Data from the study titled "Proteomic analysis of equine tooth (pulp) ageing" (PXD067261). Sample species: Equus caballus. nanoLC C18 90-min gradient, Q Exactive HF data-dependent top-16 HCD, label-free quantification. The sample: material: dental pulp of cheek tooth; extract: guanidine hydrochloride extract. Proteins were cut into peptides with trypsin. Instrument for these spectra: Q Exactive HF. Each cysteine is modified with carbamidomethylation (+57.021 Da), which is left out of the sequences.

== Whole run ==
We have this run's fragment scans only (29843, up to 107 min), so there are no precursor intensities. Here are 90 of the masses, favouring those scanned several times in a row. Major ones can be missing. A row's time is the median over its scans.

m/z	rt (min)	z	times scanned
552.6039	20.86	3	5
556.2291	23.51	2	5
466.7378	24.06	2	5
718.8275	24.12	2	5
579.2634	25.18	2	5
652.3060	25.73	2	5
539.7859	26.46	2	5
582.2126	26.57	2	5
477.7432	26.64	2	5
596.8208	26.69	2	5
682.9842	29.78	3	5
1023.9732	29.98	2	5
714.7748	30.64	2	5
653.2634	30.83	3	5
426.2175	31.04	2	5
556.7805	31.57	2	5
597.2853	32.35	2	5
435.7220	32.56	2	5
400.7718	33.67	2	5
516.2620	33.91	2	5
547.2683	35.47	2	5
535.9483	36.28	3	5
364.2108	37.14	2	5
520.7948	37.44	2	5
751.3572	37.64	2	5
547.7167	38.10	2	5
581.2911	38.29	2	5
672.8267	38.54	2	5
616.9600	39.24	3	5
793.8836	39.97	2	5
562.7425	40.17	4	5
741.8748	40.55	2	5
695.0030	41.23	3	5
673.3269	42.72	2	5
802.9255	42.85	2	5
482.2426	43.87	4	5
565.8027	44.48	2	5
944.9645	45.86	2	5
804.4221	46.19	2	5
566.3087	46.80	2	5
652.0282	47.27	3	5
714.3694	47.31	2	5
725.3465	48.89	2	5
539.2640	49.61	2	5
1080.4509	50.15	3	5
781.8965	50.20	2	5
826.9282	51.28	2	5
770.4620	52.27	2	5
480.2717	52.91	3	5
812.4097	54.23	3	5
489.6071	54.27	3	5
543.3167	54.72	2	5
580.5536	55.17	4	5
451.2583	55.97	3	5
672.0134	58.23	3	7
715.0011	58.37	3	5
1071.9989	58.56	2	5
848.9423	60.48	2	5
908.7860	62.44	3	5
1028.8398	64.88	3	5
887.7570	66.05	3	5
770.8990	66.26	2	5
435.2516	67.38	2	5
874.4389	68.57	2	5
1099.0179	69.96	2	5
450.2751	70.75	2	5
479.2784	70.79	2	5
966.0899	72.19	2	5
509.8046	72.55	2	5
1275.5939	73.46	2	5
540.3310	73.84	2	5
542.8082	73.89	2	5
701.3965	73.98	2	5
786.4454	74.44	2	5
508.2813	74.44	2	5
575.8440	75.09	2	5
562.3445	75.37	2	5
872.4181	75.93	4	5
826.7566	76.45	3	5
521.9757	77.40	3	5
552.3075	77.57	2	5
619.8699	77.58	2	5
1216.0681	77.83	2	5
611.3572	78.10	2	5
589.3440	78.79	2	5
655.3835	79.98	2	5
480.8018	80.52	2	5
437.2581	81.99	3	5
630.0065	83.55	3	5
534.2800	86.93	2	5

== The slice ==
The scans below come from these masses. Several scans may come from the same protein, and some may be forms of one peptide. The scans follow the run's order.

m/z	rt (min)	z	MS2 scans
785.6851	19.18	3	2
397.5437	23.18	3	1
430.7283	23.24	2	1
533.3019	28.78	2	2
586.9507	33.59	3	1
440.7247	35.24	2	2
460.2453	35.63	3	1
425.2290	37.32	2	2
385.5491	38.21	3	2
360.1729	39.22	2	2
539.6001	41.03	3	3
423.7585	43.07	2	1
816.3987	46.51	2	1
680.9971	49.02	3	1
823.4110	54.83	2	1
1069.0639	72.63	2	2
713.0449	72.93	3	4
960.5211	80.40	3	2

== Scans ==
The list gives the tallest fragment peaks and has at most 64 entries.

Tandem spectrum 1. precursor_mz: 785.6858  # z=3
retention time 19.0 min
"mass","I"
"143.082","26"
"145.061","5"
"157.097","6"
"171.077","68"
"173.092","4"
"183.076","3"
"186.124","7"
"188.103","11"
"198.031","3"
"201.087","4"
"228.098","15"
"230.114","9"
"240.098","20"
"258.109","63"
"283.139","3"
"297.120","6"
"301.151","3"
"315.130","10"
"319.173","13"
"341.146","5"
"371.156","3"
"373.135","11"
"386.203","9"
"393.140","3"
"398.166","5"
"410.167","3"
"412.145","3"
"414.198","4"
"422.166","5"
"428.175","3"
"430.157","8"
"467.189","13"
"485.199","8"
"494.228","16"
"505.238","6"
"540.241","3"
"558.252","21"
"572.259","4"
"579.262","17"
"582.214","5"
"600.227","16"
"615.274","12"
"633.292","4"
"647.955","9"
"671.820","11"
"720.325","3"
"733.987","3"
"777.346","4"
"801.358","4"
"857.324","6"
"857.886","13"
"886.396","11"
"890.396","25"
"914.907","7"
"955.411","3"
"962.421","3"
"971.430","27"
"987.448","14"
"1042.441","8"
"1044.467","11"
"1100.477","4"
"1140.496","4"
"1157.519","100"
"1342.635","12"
Proposed sequence: no reliable match

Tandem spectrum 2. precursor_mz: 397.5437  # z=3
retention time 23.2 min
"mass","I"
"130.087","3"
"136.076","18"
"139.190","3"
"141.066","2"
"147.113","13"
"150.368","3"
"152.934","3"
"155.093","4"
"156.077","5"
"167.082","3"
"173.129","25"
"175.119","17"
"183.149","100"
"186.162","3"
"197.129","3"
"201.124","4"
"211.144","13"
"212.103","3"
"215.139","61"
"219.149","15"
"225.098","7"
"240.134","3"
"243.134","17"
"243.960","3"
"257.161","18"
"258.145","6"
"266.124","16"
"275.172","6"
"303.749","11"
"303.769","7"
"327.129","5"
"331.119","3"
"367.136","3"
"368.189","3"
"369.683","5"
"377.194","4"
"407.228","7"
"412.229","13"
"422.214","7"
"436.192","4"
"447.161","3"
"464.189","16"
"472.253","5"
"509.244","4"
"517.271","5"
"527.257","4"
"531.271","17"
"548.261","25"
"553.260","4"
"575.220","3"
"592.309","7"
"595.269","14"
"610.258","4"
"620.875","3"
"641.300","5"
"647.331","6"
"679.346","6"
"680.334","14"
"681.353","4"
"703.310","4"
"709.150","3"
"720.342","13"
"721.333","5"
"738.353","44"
Proposed sequence: IEPIPDNHQK
Confidence in the match: 98%
Protein: Immunoglobulin heavy constant mu (IGHM, A0A3Q2I9S7) (or a close relative)
Peaks accounted for: 215.139 a2; 738.353 y6; 257.161 y2-H2O; 243.134 b2; 464.189 PDNH internal; 147.113 y1; 412.229 y3; 720.342 y6-H2O; 258.145 y2-NH3; 275.172 y2; 721.333 y6-NH3; 641.300 y5; 369.683 y6²⁺; 327.129 PDN internal; 509.244 y4-NH3; 130.087 y1-NH3; 367.136 DNH internal

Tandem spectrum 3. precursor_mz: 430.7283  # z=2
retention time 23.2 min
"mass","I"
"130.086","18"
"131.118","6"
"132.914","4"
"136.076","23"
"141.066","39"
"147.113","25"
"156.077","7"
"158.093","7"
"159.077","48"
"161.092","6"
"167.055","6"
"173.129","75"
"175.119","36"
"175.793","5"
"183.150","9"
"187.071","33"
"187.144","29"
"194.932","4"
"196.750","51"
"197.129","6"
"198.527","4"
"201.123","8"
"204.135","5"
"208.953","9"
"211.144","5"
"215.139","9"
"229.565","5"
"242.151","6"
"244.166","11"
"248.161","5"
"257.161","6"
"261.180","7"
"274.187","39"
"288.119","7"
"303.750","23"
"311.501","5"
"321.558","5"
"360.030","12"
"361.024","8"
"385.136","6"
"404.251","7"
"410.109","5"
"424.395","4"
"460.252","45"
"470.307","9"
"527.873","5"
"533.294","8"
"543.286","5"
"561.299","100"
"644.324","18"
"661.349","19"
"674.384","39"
Proposed sequence: GELTGEVR
Confidence in the match: 50%
Competing matches: GEITGEVR [50%]
Leucine and isoleucine cannot be told apart here.
Protein: Filamin A (FLNA, F7BH02)
Peaks accounted for, taking the likeliest candidate: 561.299 y5; 159.077 a2; 460.252 y4; 674.384 y6; 274.187 y2; 175.119 y1; 187.071 b2; 187.144 LT-CO internal; 215.139 LT internal; 158.093 y1-NH3; 288.119 TGE internal; 197.129 LT-H2O internal; 257.161 y2-NH3; 543.286 y5-H2O

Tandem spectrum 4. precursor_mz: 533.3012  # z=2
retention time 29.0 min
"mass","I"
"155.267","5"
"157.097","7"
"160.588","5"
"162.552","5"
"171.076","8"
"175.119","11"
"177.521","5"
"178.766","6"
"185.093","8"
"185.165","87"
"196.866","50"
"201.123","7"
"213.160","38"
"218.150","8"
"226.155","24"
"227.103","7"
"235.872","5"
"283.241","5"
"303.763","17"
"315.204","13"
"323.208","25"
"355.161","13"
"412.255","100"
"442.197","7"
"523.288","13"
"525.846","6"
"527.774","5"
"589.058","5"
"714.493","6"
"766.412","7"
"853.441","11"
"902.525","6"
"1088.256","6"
Proposed sequence: LVSPEQPPKA
Confidence in the match: 99%
Protein: Protein 4.1 (EPB41L2, A0A3Q2LMX0)
Peaks accounted for: 412.255 y4; 185.165 a2; 213.160 b2; 323.208 PPK internal; 226.155 PK internal; 523.288 y5-NH3; 315.204 y3; 355.161 PEQ internal; 853.441 y8; 185.093 SP internal; 218.150 y2; 157.097 SP-CO internal; 227.103 PE internal; 766.412 y7; 201.123 y2-NH3; 442.197 SPEQ internal

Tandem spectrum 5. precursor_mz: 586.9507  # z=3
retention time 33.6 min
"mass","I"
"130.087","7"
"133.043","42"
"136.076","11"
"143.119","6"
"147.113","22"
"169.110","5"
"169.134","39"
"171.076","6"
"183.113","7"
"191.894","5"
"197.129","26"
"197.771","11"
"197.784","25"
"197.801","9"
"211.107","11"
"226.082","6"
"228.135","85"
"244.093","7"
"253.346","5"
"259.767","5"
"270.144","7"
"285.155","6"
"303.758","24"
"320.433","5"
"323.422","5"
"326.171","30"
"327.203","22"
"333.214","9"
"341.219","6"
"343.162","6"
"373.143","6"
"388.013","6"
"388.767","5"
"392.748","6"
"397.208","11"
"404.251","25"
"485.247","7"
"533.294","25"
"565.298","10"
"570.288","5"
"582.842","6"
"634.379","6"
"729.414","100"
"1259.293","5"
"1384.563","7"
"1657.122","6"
Proposed sequence: VQVQDNEGCPVEASVK
Confidence in the match: 99%
Protein: Filamin A (FLNA, F7BH02)
Peaks accounted for: 729.414 y7; 228.135 b2; 133.043 imm C(cam); 169.134 PV-CO internal; 326.171 PVE internal; 197.129 PV internal; 533.294 y5; 404.251 y4; 147.113 y1; 327.203 b3; 397.208 PVEA internal; 211.107 b2-NH3; 333.214 y3; 244.093 QD internal; 130.087 y1-NH3; 343.162 VQD internal; 570.288 b5

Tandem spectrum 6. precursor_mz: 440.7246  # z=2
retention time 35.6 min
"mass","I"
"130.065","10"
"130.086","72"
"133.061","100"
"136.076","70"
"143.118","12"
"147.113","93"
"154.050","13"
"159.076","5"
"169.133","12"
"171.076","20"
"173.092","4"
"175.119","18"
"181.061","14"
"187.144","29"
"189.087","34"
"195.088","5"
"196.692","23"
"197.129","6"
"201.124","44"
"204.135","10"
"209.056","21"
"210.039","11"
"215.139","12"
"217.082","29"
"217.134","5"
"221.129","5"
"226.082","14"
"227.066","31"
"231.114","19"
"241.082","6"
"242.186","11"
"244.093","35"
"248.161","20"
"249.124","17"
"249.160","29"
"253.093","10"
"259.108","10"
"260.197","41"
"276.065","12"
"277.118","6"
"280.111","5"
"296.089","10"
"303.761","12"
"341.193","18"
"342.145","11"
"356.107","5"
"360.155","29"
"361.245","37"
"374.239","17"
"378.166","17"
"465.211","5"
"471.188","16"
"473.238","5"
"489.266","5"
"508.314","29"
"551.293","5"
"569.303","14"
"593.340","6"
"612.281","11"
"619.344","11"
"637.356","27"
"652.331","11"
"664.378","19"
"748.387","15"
Proposed sequence: DQEFTIK
Confidence in the match: 99%
Protein: Filamin A (FLNA, F7BH02)
Peaks accounted for: 147.113 y1; 130.086 y1-NH3; 260.197 y2; 361.245 y3; 244.093 b2; 227.066 b2-NH3; 508.314 y4; 360.155 EFT-H2O internal; 637.356 y5; 378.166 EFT internal; 748.387 y6-NH3; 226.082 b2-H2O; 619.344 y5-H2O; 242.186 y2-H2O; 356.107 b3-NH3

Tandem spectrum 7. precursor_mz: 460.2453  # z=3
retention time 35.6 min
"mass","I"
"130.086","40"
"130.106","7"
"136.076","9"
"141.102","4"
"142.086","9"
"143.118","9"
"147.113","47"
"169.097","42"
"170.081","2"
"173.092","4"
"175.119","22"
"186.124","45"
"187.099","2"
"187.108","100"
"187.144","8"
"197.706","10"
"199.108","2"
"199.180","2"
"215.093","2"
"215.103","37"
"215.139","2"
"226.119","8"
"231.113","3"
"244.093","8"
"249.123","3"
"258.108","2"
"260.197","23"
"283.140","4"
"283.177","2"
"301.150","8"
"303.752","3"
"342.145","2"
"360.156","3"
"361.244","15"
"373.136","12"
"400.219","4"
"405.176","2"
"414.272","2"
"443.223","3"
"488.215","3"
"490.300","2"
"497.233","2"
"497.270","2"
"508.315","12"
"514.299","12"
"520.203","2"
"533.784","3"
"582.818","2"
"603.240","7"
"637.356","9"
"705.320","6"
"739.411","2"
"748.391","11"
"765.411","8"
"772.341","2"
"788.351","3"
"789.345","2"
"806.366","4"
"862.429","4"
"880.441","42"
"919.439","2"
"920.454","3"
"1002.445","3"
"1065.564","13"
Compared with scan 6, the neutral mass is about 498.28 Da heavier. Recurring here: that scan's y1, y2, y3, y4 and y5.
Proposed sequence: VDVGKDQEFTIK
Confidence in the match: 99%
Protein: Filamin A (FLNA, F7BH02)
Peaks accounted for: 187.108 a2; 147.113 y1; 186.124 GK internal; 880.441 y7; 130.086 y1-NH3; 215.103 b2; 260.197 y2; 361.244 y3; 1065.564 y9; 508.315 y4; 373.136 DQE internal; 748.391 y6-NH3; 637.356 y5; 244.093 DQ internal; 301.150 GKD internal; 187.144 TI-CO internal; 765.411 y6; 862.429 y7-H2O; 400.219 DVGK internal; 249.123 FT internal; 231.113 FT-H2O internal; 582.818 y10²⁺; 258.108 QE internal; 520.203 DQEF internal; 215.139 TI internal; 490.300 y4-H2O; 405.176 QEF internal

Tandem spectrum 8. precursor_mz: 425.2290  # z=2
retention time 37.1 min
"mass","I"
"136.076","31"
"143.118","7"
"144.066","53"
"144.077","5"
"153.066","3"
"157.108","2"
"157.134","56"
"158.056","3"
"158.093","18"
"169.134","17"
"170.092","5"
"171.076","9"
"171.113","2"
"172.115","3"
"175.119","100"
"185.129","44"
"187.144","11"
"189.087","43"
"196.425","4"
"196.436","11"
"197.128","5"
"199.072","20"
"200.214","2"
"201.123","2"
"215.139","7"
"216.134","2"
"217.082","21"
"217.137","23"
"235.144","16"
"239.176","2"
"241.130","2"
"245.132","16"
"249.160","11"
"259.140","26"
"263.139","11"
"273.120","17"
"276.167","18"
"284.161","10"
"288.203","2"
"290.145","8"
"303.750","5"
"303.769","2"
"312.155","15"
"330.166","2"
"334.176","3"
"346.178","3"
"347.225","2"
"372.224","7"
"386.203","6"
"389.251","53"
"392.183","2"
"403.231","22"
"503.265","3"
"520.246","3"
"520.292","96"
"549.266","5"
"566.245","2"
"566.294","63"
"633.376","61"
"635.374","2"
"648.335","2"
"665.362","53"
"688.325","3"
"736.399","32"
Proposed sequence: DTLMITR
Confidence in the match: 99%
Protein: Immunoglobulin heavy constant mu (IGHM, A0A3Q2I9S7)
Peaks accounted for: 175.119 y1; 520.292 y4; 633.376 y5; 389.251 y3; 189.087 a2; 259.140 y2-NH3; 217.137 LM-CO internal; 217.082 b2; 199.072 b2-H2O; 276.167 y2; 158.093 y1-NH3; 245.132 LM internal; 312.155 b3-H2O; 187.144 TL-CO internal; 372.224 y3-NH3; 215.139 TL internal; 197.128 TL-H2O internal; 503.265 y4-NH3; 346.178 TLM internal; 330.166 b3; 157.108 y1-H2O
Likely co-fragmented peptide: LAVYIDR/2 at m/z 425.25, with 185.129 b2; 290.145 y2; 403.231 y3; 566.294 y4; 665.362 y5; 736.399 y6

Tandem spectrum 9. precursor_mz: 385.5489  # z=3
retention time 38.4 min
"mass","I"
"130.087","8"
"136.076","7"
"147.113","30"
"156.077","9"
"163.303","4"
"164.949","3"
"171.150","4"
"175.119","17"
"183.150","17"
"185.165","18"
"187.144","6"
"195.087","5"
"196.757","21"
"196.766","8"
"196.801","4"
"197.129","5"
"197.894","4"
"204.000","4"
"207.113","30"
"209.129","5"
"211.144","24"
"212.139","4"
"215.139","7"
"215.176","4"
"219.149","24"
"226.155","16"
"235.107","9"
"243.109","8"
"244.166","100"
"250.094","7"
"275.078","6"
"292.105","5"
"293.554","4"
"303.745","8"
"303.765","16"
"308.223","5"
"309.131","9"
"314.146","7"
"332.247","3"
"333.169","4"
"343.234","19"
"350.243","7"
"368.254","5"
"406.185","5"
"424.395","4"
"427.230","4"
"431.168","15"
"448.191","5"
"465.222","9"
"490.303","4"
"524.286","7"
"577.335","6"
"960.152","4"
Proposed sequence: NGHVGISFVPK
Confidence in the match: 99%
Protein: Filamin A (FLNA, F7BH02)
Peaks accounted for: 244.166 y2; 147.113 y1; 343.234 y3; 226.155 y2-H2O; 309.131 b3; 465.222 b5; 130.087 y1-NH3; 577.335 y5; 292.105 b3-NH3; 448.191 b5-NH3; 490.303 y4; 333.169 b7²⁺

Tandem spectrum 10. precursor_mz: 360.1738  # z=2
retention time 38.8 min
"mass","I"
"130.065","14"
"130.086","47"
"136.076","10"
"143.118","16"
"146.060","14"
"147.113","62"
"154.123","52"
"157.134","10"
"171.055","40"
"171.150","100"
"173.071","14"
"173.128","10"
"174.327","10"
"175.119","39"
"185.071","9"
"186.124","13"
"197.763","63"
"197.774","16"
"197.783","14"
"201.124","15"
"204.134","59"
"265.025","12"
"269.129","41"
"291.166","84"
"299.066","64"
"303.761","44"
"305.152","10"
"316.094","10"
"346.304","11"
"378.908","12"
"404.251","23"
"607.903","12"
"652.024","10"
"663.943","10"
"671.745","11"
Proposed sequence: [Gln->pyro-Glu]-QM[Oxidation]GISGK
Confidence in the match: 99%
Protein: Regulating synaptic membrane exocytosis 2 (RIMS2, A0A3Q2L9G4)
Peaks accounted for: 291.166 y3; 299.066 b3-NH3; 147.113 y1; 204.134 y2; 130.086 y1-NH3; 404.251 y4; 186.124 y2-H2O; 316.094 b3

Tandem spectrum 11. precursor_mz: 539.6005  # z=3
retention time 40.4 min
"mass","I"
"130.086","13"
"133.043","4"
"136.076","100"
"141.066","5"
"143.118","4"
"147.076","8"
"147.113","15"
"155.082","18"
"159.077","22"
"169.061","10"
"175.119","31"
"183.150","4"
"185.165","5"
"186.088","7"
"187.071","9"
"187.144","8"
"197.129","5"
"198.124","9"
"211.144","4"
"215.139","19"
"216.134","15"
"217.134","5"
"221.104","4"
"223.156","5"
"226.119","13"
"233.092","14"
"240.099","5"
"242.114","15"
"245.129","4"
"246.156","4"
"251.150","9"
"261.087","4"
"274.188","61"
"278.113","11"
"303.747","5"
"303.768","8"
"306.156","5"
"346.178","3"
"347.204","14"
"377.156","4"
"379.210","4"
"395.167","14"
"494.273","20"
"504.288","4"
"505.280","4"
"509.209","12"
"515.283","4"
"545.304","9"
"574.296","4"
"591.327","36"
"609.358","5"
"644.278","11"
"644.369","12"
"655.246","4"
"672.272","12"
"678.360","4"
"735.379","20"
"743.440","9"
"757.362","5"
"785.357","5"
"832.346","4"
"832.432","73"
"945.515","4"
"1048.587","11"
Proposed sequence: YNEQHIPGSPFTAR
Confidence in the match: 99%
Protein: Filamin A (FLNA, F7BH02)
Peaks accounted for: 136.076 imm Y; 832.432 y8; 591.327 y5; 175.119 y1; 494.273 y4; 735.379 y7; 155.082 PG internal; 242.114 PGS internal; 395.167 EQH internal; 347.204 y3; 672.272 b5; 509.209 NEQH internal; 644.278 a5; 278.113 b2; 251.150 HI internal; 785.357 b6; 217.134 PF-CO internal; 757.362 a6; 223.156 HI-CO internal; 377.156 EQH-H2O internal; 211.144 IP internal; 574.296 y5-NH3; 246.156 y2; 945.515 y9; 183.150 IP-CO internal; 261.087 b2-NH3; 379.210 QHI internal; 655.246 b5-NH3; 678.360 y6; 245.129 PF internal; 346.178 PFT internal

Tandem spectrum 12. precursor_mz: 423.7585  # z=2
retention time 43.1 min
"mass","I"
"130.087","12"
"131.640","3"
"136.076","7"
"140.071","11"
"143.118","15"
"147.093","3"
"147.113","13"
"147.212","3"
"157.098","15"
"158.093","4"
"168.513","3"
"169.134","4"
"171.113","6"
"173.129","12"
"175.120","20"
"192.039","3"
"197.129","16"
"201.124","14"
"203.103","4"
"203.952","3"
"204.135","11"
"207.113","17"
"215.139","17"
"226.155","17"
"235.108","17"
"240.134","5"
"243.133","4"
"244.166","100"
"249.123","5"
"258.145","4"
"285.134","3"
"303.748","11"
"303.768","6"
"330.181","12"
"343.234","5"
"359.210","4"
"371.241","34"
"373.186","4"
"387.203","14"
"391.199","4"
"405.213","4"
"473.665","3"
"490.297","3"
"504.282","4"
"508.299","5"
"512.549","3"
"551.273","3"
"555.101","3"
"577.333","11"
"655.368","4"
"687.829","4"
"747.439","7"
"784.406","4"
Relative to scan 9, the neutral mass is about 308.12 Da lighter. The peaks in common include that scan's y1, y2, y3, y4 and y5. Moved by the same mass: that scan's b5 to 157.098 (b2 here).
Proposed sequence: VGISFVPK
Confidence in the match: 99%
Protein: Filamin A (FLNA, F7BH02)
Peaks accounted for: 244.166 y2; 226.155 y2-H2O; 157.098 b2; 147.113 y1; 130.087 y1-NH3; 577.333 y5; 747.439 y7; 343.234 y3; 240.134 GIS-H2O internal; 504.282 b5; 258.145 GIS internal; 405.213 GISF internal; 490.297 y4

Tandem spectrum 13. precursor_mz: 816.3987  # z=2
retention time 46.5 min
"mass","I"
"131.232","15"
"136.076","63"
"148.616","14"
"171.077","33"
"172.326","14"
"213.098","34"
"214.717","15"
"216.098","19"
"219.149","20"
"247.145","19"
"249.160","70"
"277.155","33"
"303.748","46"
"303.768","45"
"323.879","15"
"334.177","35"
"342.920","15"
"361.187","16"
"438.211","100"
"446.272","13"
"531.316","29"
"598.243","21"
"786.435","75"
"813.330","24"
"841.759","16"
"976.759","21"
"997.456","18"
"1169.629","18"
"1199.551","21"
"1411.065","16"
Proposed sequence: LYGVTTALSQCPQGH
Confidence in the match: 99%
Protein: Nidogen-1 (NID1, F6XH19)
Peaks accounted for: 438.211 y4; 249.160 a2; 136.076 imm Y; 334.177 b3; 213.098 y2; 277.155 b2; 813.330 y7; 598.243 y5; 1199.551 y11; 216.098 SQ internal; 997.456 y9

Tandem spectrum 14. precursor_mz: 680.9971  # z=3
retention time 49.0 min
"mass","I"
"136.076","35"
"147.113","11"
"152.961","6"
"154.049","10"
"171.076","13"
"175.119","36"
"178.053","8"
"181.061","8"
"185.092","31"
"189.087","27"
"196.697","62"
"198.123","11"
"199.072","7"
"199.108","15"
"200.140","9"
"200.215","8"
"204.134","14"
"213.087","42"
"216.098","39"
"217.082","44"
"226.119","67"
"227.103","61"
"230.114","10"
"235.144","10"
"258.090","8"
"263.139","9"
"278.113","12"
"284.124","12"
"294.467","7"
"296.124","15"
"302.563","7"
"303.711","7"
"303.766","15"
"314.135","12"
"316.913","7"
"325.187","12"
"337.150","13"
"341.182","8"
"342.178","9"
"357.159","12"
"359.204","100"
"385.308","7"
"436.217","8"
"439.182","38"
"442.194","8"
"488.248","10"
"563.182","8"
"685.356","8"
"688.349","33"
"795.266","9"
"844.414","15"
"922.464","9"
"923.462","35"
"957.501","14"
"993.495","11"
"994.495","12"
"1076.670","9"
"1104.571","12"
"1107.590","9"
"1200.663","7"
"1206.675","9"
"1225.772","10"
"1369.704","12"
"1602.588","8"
Proposed sequence: DPTQPCVHFLTATPDPSR via the M+2 peak
Confidence in the match: 90%
Protein: Secernin-2 (SCRN2, F7BCV1)
Peaks accounted for: 359.204 y3; 213.087 b2; 175.119 y1; 185.092 a2; 844.414 y8; 296.124 b3-H2O; 957.501 y9; 314.135 b3; 357.159 PCV internal; 1104.571 y10; 342.178 y3-NH3; 442.194 b4

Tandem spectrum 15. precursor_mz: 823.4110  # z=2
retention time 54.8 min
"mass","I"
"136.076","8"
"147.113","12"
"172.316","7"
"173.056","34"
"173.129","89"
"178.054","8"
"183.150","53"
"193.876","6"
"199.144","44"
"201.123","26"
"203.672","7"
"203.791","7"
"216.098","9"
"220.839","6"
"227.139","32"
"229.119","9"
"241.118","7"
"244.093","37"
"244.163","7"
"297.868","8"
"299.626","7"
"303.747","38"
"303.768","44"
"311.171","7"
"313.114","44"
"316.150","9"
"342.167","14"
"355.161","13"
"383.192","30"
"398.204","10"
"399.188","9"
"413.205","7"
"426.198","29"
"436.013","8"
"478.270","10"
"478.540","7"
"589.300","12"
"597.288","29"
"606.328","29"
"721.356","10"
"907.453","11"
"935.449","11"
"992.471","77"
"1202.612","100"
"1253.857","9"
Proposed sequence: SLDGAPIGDVDQSLMK
Confidence in the match: 99%
Protein: Protein 4.1 (EPB41L2, A0A3Q2LMX0)
Peaks accounted for: 1202.612 y11; 173.129 a2; 992.471 y9; 244.093 DQ internal; 173.056 DG internal; 383.192 PIGD internal; 426.198 b5-H2O; 606.328 y5; 597.288 PIGDVD internal; 201.123 b2; 355.161 b4-H2O; 589.300 y5-NH3; 147.113 y1; 907.453 b10-H2O; 935.449 y8; 721.356 y6; 478.270 y4; 229.119 LD internal; 216.098 QS internal; 316.150 b3

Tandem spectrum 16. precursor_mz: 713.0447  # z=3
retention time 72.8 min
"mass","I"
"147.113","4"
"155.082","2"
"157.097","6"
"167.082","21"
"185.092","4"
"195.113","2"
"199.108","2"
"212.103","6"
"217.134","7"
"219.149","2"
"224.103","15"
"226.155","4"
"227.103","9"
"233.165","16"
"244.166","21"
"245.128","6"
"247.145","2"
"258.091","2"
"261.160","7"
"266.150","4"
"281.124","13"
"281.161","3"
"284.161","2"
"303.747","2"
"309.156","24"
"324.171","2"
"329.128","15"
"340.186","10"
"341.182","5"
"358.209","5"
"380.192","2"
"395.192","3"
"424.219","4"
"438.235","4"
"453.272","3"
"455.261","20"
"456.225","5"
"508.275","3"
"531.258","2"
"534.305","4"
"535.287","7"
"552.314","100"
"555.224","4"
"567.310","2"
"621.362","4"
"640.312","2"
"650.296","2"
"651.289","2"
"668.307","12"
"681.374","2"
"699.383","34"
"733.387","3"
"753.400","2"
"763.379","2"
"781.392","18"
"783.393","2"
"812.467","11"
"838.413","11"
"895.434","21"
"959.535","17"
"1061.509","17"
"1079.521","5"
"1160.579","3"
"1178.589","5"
Proposed sequence: CPAPELLGGPSVFIFPPNPK
Confidence in the match: 99%
Protein: Immunoglobulin heavy constant mu (IGHM, A0A3Q2I9S7)
Peaks accounted for: 552.314 y5; 699.383 y6; 309.156 PPN internal; 167.082 PS-H2O internal; 244.166 y2; 895.434 b9; 455.261 y4; 781.392 b7; 959.535 y8; 1061.509 b11-H2O; 233.165 FI-CO internal; 329.128 b3; 668.307 b6; 812.467 y7; 838.413 b8; 340.186 PEL internal; 227.103 PE internal; 261.160 FI internal; 217.134 FP-CO internal; 535.287 y5-NH3; 157.097 PS-CO internal; 245.128 FP internal; 212.103 PN internal; 456.225 FPPN internal; 358.209 y3; 341.182 y3-NH3; 1079.521 b11; 1178.589 b12; 226.155 y2-H2O; 555.224 b5; 438.235 y4-NH3; 185.092 PS internal; 621.362 PAPELL internal; 266.150 PAP internal; 147.113 y1; 1160.579 b12-H2O; 395.192 PAPE internal; 453.272 PELL internal; 508.275 PAPEL internal; 219.149 VF-CO internal; 155.082 GP internal; 247.145 VF internal; 640.312 a6; 195.113 PP internal; 284.161 PSV internal; 650.296 b6-H2O; 753.400 a7; 763.379 b7-H2O; 258.091 b2; 199.108 PE-CO internal; 567.310 PELLGG internal

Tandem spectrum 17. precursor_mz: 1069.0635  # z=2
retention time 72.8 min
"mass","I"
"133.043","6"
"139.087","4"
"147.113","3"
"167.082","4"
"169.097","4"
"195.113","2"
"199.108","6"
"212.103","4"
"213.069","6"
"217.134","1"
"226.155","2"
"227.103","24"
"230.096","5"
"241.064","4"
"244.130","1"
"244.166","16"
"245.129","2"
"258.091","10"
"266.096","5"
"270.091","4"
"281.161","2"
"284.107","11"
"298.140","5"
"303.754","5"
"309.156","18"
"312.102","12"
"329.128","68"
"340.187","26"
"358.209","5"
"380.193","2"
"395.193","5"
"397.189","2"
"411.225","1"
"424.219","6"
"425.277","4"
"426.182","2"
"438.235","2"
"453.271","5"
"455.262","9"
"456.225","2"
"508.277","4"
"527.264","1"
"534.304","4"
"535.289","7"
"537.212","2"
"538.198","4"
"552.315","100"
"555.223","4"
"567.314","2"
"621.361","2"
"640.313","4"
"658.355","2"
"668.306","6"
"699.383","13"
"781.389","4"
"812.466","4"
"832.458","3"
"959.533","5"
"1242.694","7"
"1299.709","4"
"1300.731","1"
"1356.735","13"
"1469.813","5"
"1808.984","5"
Same neutral mass as scan 16, in a different charge state and at about the same time. Recurring here: that scan's y1, y2, y3, y4, y5, y6, y7 and y8.
Proposed sequence: CPAPELLGGPSVFIFPPNPK
Confidence in the match: 99%
Protein: Immunoglobulin heavy constant mu (IGHM, A0A3Q2I9S7)
Peaks accounted for: 552.315 y5; 329.128 b3; 340.187 PEL internal; 227.103 PE internal; 309.156 PPN internal; 244.166 y2; 1356.735 y13; 699.383 y6; 258.091 b2; 455.262 y4; 1242.694 y11; 535.289 y5-NH3; 133.043 a1; 199.108 PE-CO internal; 668.306 b6; 959.533 y8; 453.271 PELL internal; 1808.984 y17; 1469.813 y14; 358.209 y3; 395.193 PAPE internal; 298.140 APE internal; 230.096 a2; 555.223 b5; 781.389 b7; 169.097 PA internal; 640.313 a6; 1299.709 y12; 812.466 y7; 212.103 PN internal; 508.277 PAPEL internal; 147.113 y1; 195.113 PP internal; 226.155 y2-H2O; 438.235 y4-NH3; 567.314 PELLGG internal; 537.212 b5-H2O; 245.129 FP internal; 621.361 PAPELL internal; 456.225 FPPN internal; 426.182 b4; 411.225 APEL internal; 217.134 FP-CO internal

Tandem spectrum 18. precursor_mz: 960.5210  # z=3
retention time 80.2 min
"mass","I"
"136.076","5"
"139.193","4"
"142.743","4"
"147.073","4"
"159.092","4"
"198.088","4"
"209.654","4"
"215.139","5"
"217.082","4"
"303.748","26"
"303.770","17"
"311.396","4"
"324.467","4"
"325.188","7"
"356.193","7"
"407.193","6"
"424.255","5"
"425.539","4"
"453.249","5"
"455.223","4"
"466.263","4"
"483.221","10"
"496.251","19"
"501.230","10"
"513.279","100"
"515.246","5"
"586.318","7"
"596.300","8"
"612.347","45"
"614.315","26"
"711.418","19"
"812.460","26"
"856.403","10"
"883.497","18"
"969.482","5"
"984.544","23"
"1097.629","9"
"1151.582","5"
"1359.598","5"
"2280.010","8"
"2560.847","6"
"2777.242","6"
Proposed sequence: VGSAADIPINVSETDLSLLTATVVPPSGR
Confidence in the match: 90%
Protein: Filamin A (FLNA, F7BH02)
Peaks accounted for: 513.279 y5; 612.347 y6; 614.315 b7; 812.460 y8; 984.544 y10; 711.418 y7; 496.251 y5-NH3; 883.497 y9; 501.230 b6; 483.221 b6-H2O; 1097.629 y11; 596.300 b7-H2O; 325.188 PIN internal; 586.318 a7; 424.255 PINV internal; 215.139 LT internal; 217.082 SE internal

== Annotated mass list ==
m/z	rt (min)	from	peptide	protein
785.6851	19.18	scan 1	unlabelled	-
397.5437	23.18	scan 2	IEPIPDNHQK	IGHM (or a close relative)
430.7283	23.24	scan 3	GELTGEVR (I or L uncertain)	FLNA
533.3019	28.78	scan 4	LVSPEQPPKA	EPB41L2
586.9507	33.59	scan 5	VQVQDNEGCPVEASVK	FLNA
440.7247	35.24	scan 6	DQEFTIK	FLNA
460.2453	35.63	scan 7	VDVGKDQEFTIK	FLNA
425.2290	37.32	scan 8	DTLMITR	IGHM
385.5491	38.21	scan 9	NGHVGISFVPK	FLNA
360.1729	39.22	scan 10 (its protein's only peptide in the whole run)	[Gln->pyro-Glu]-QM[Oxidation]GISGK	RIMS2 (rests on one peptide)
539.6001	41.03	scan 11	YNEQHIPGSPFTAR	FLNA
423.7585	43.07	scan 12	VGISFVPK	FLNA
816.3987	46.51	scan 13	LYGVTTALSQCPQGH	NID1
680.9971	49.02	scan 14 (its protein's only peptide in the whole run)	DPTQPCVHFLTATPDPSR via the M+2 peak	SCRN2 (rests on one peptide)
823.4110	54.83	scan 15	SLDGAPIGDVDQSLMK	EPB41L2
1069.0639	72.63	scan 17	CPAPELLGGPSVFIFPPNPK	IGHM
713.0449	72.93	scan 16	CPAPELLGGPSVFIFPPNPK	IGHM
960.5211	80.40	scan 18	VGSAADIPINVSETDLSLLTATVVPPSGR	FLNA

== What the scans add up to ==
- Scans 2, 8, 16 and 17: 3 peptides of Immunoglobulin heavy constant mu (IGHM, A0A3Q2I9S7). These scans cover residues 126-135 and 145-171 of its 453 residues. 1 of the peptides could also come from a close relative.
- Scans 3, 5, 6, 7, 9, 11, 12 and 18: 8 peptides of Filamin A (FLNA, F7BH02). These scans cover residues 709-724, 983-994, 1802-1809, 1938-1951, 1965-1993 and 2004-2014 of its 2647 residues.
- Scans 4 and 15: 2 peptides of Protein 4.1 (EPB41L2, A0A3Q2LMX0). These scans cover residues 489-498 and 542-557 of its 1105 residues.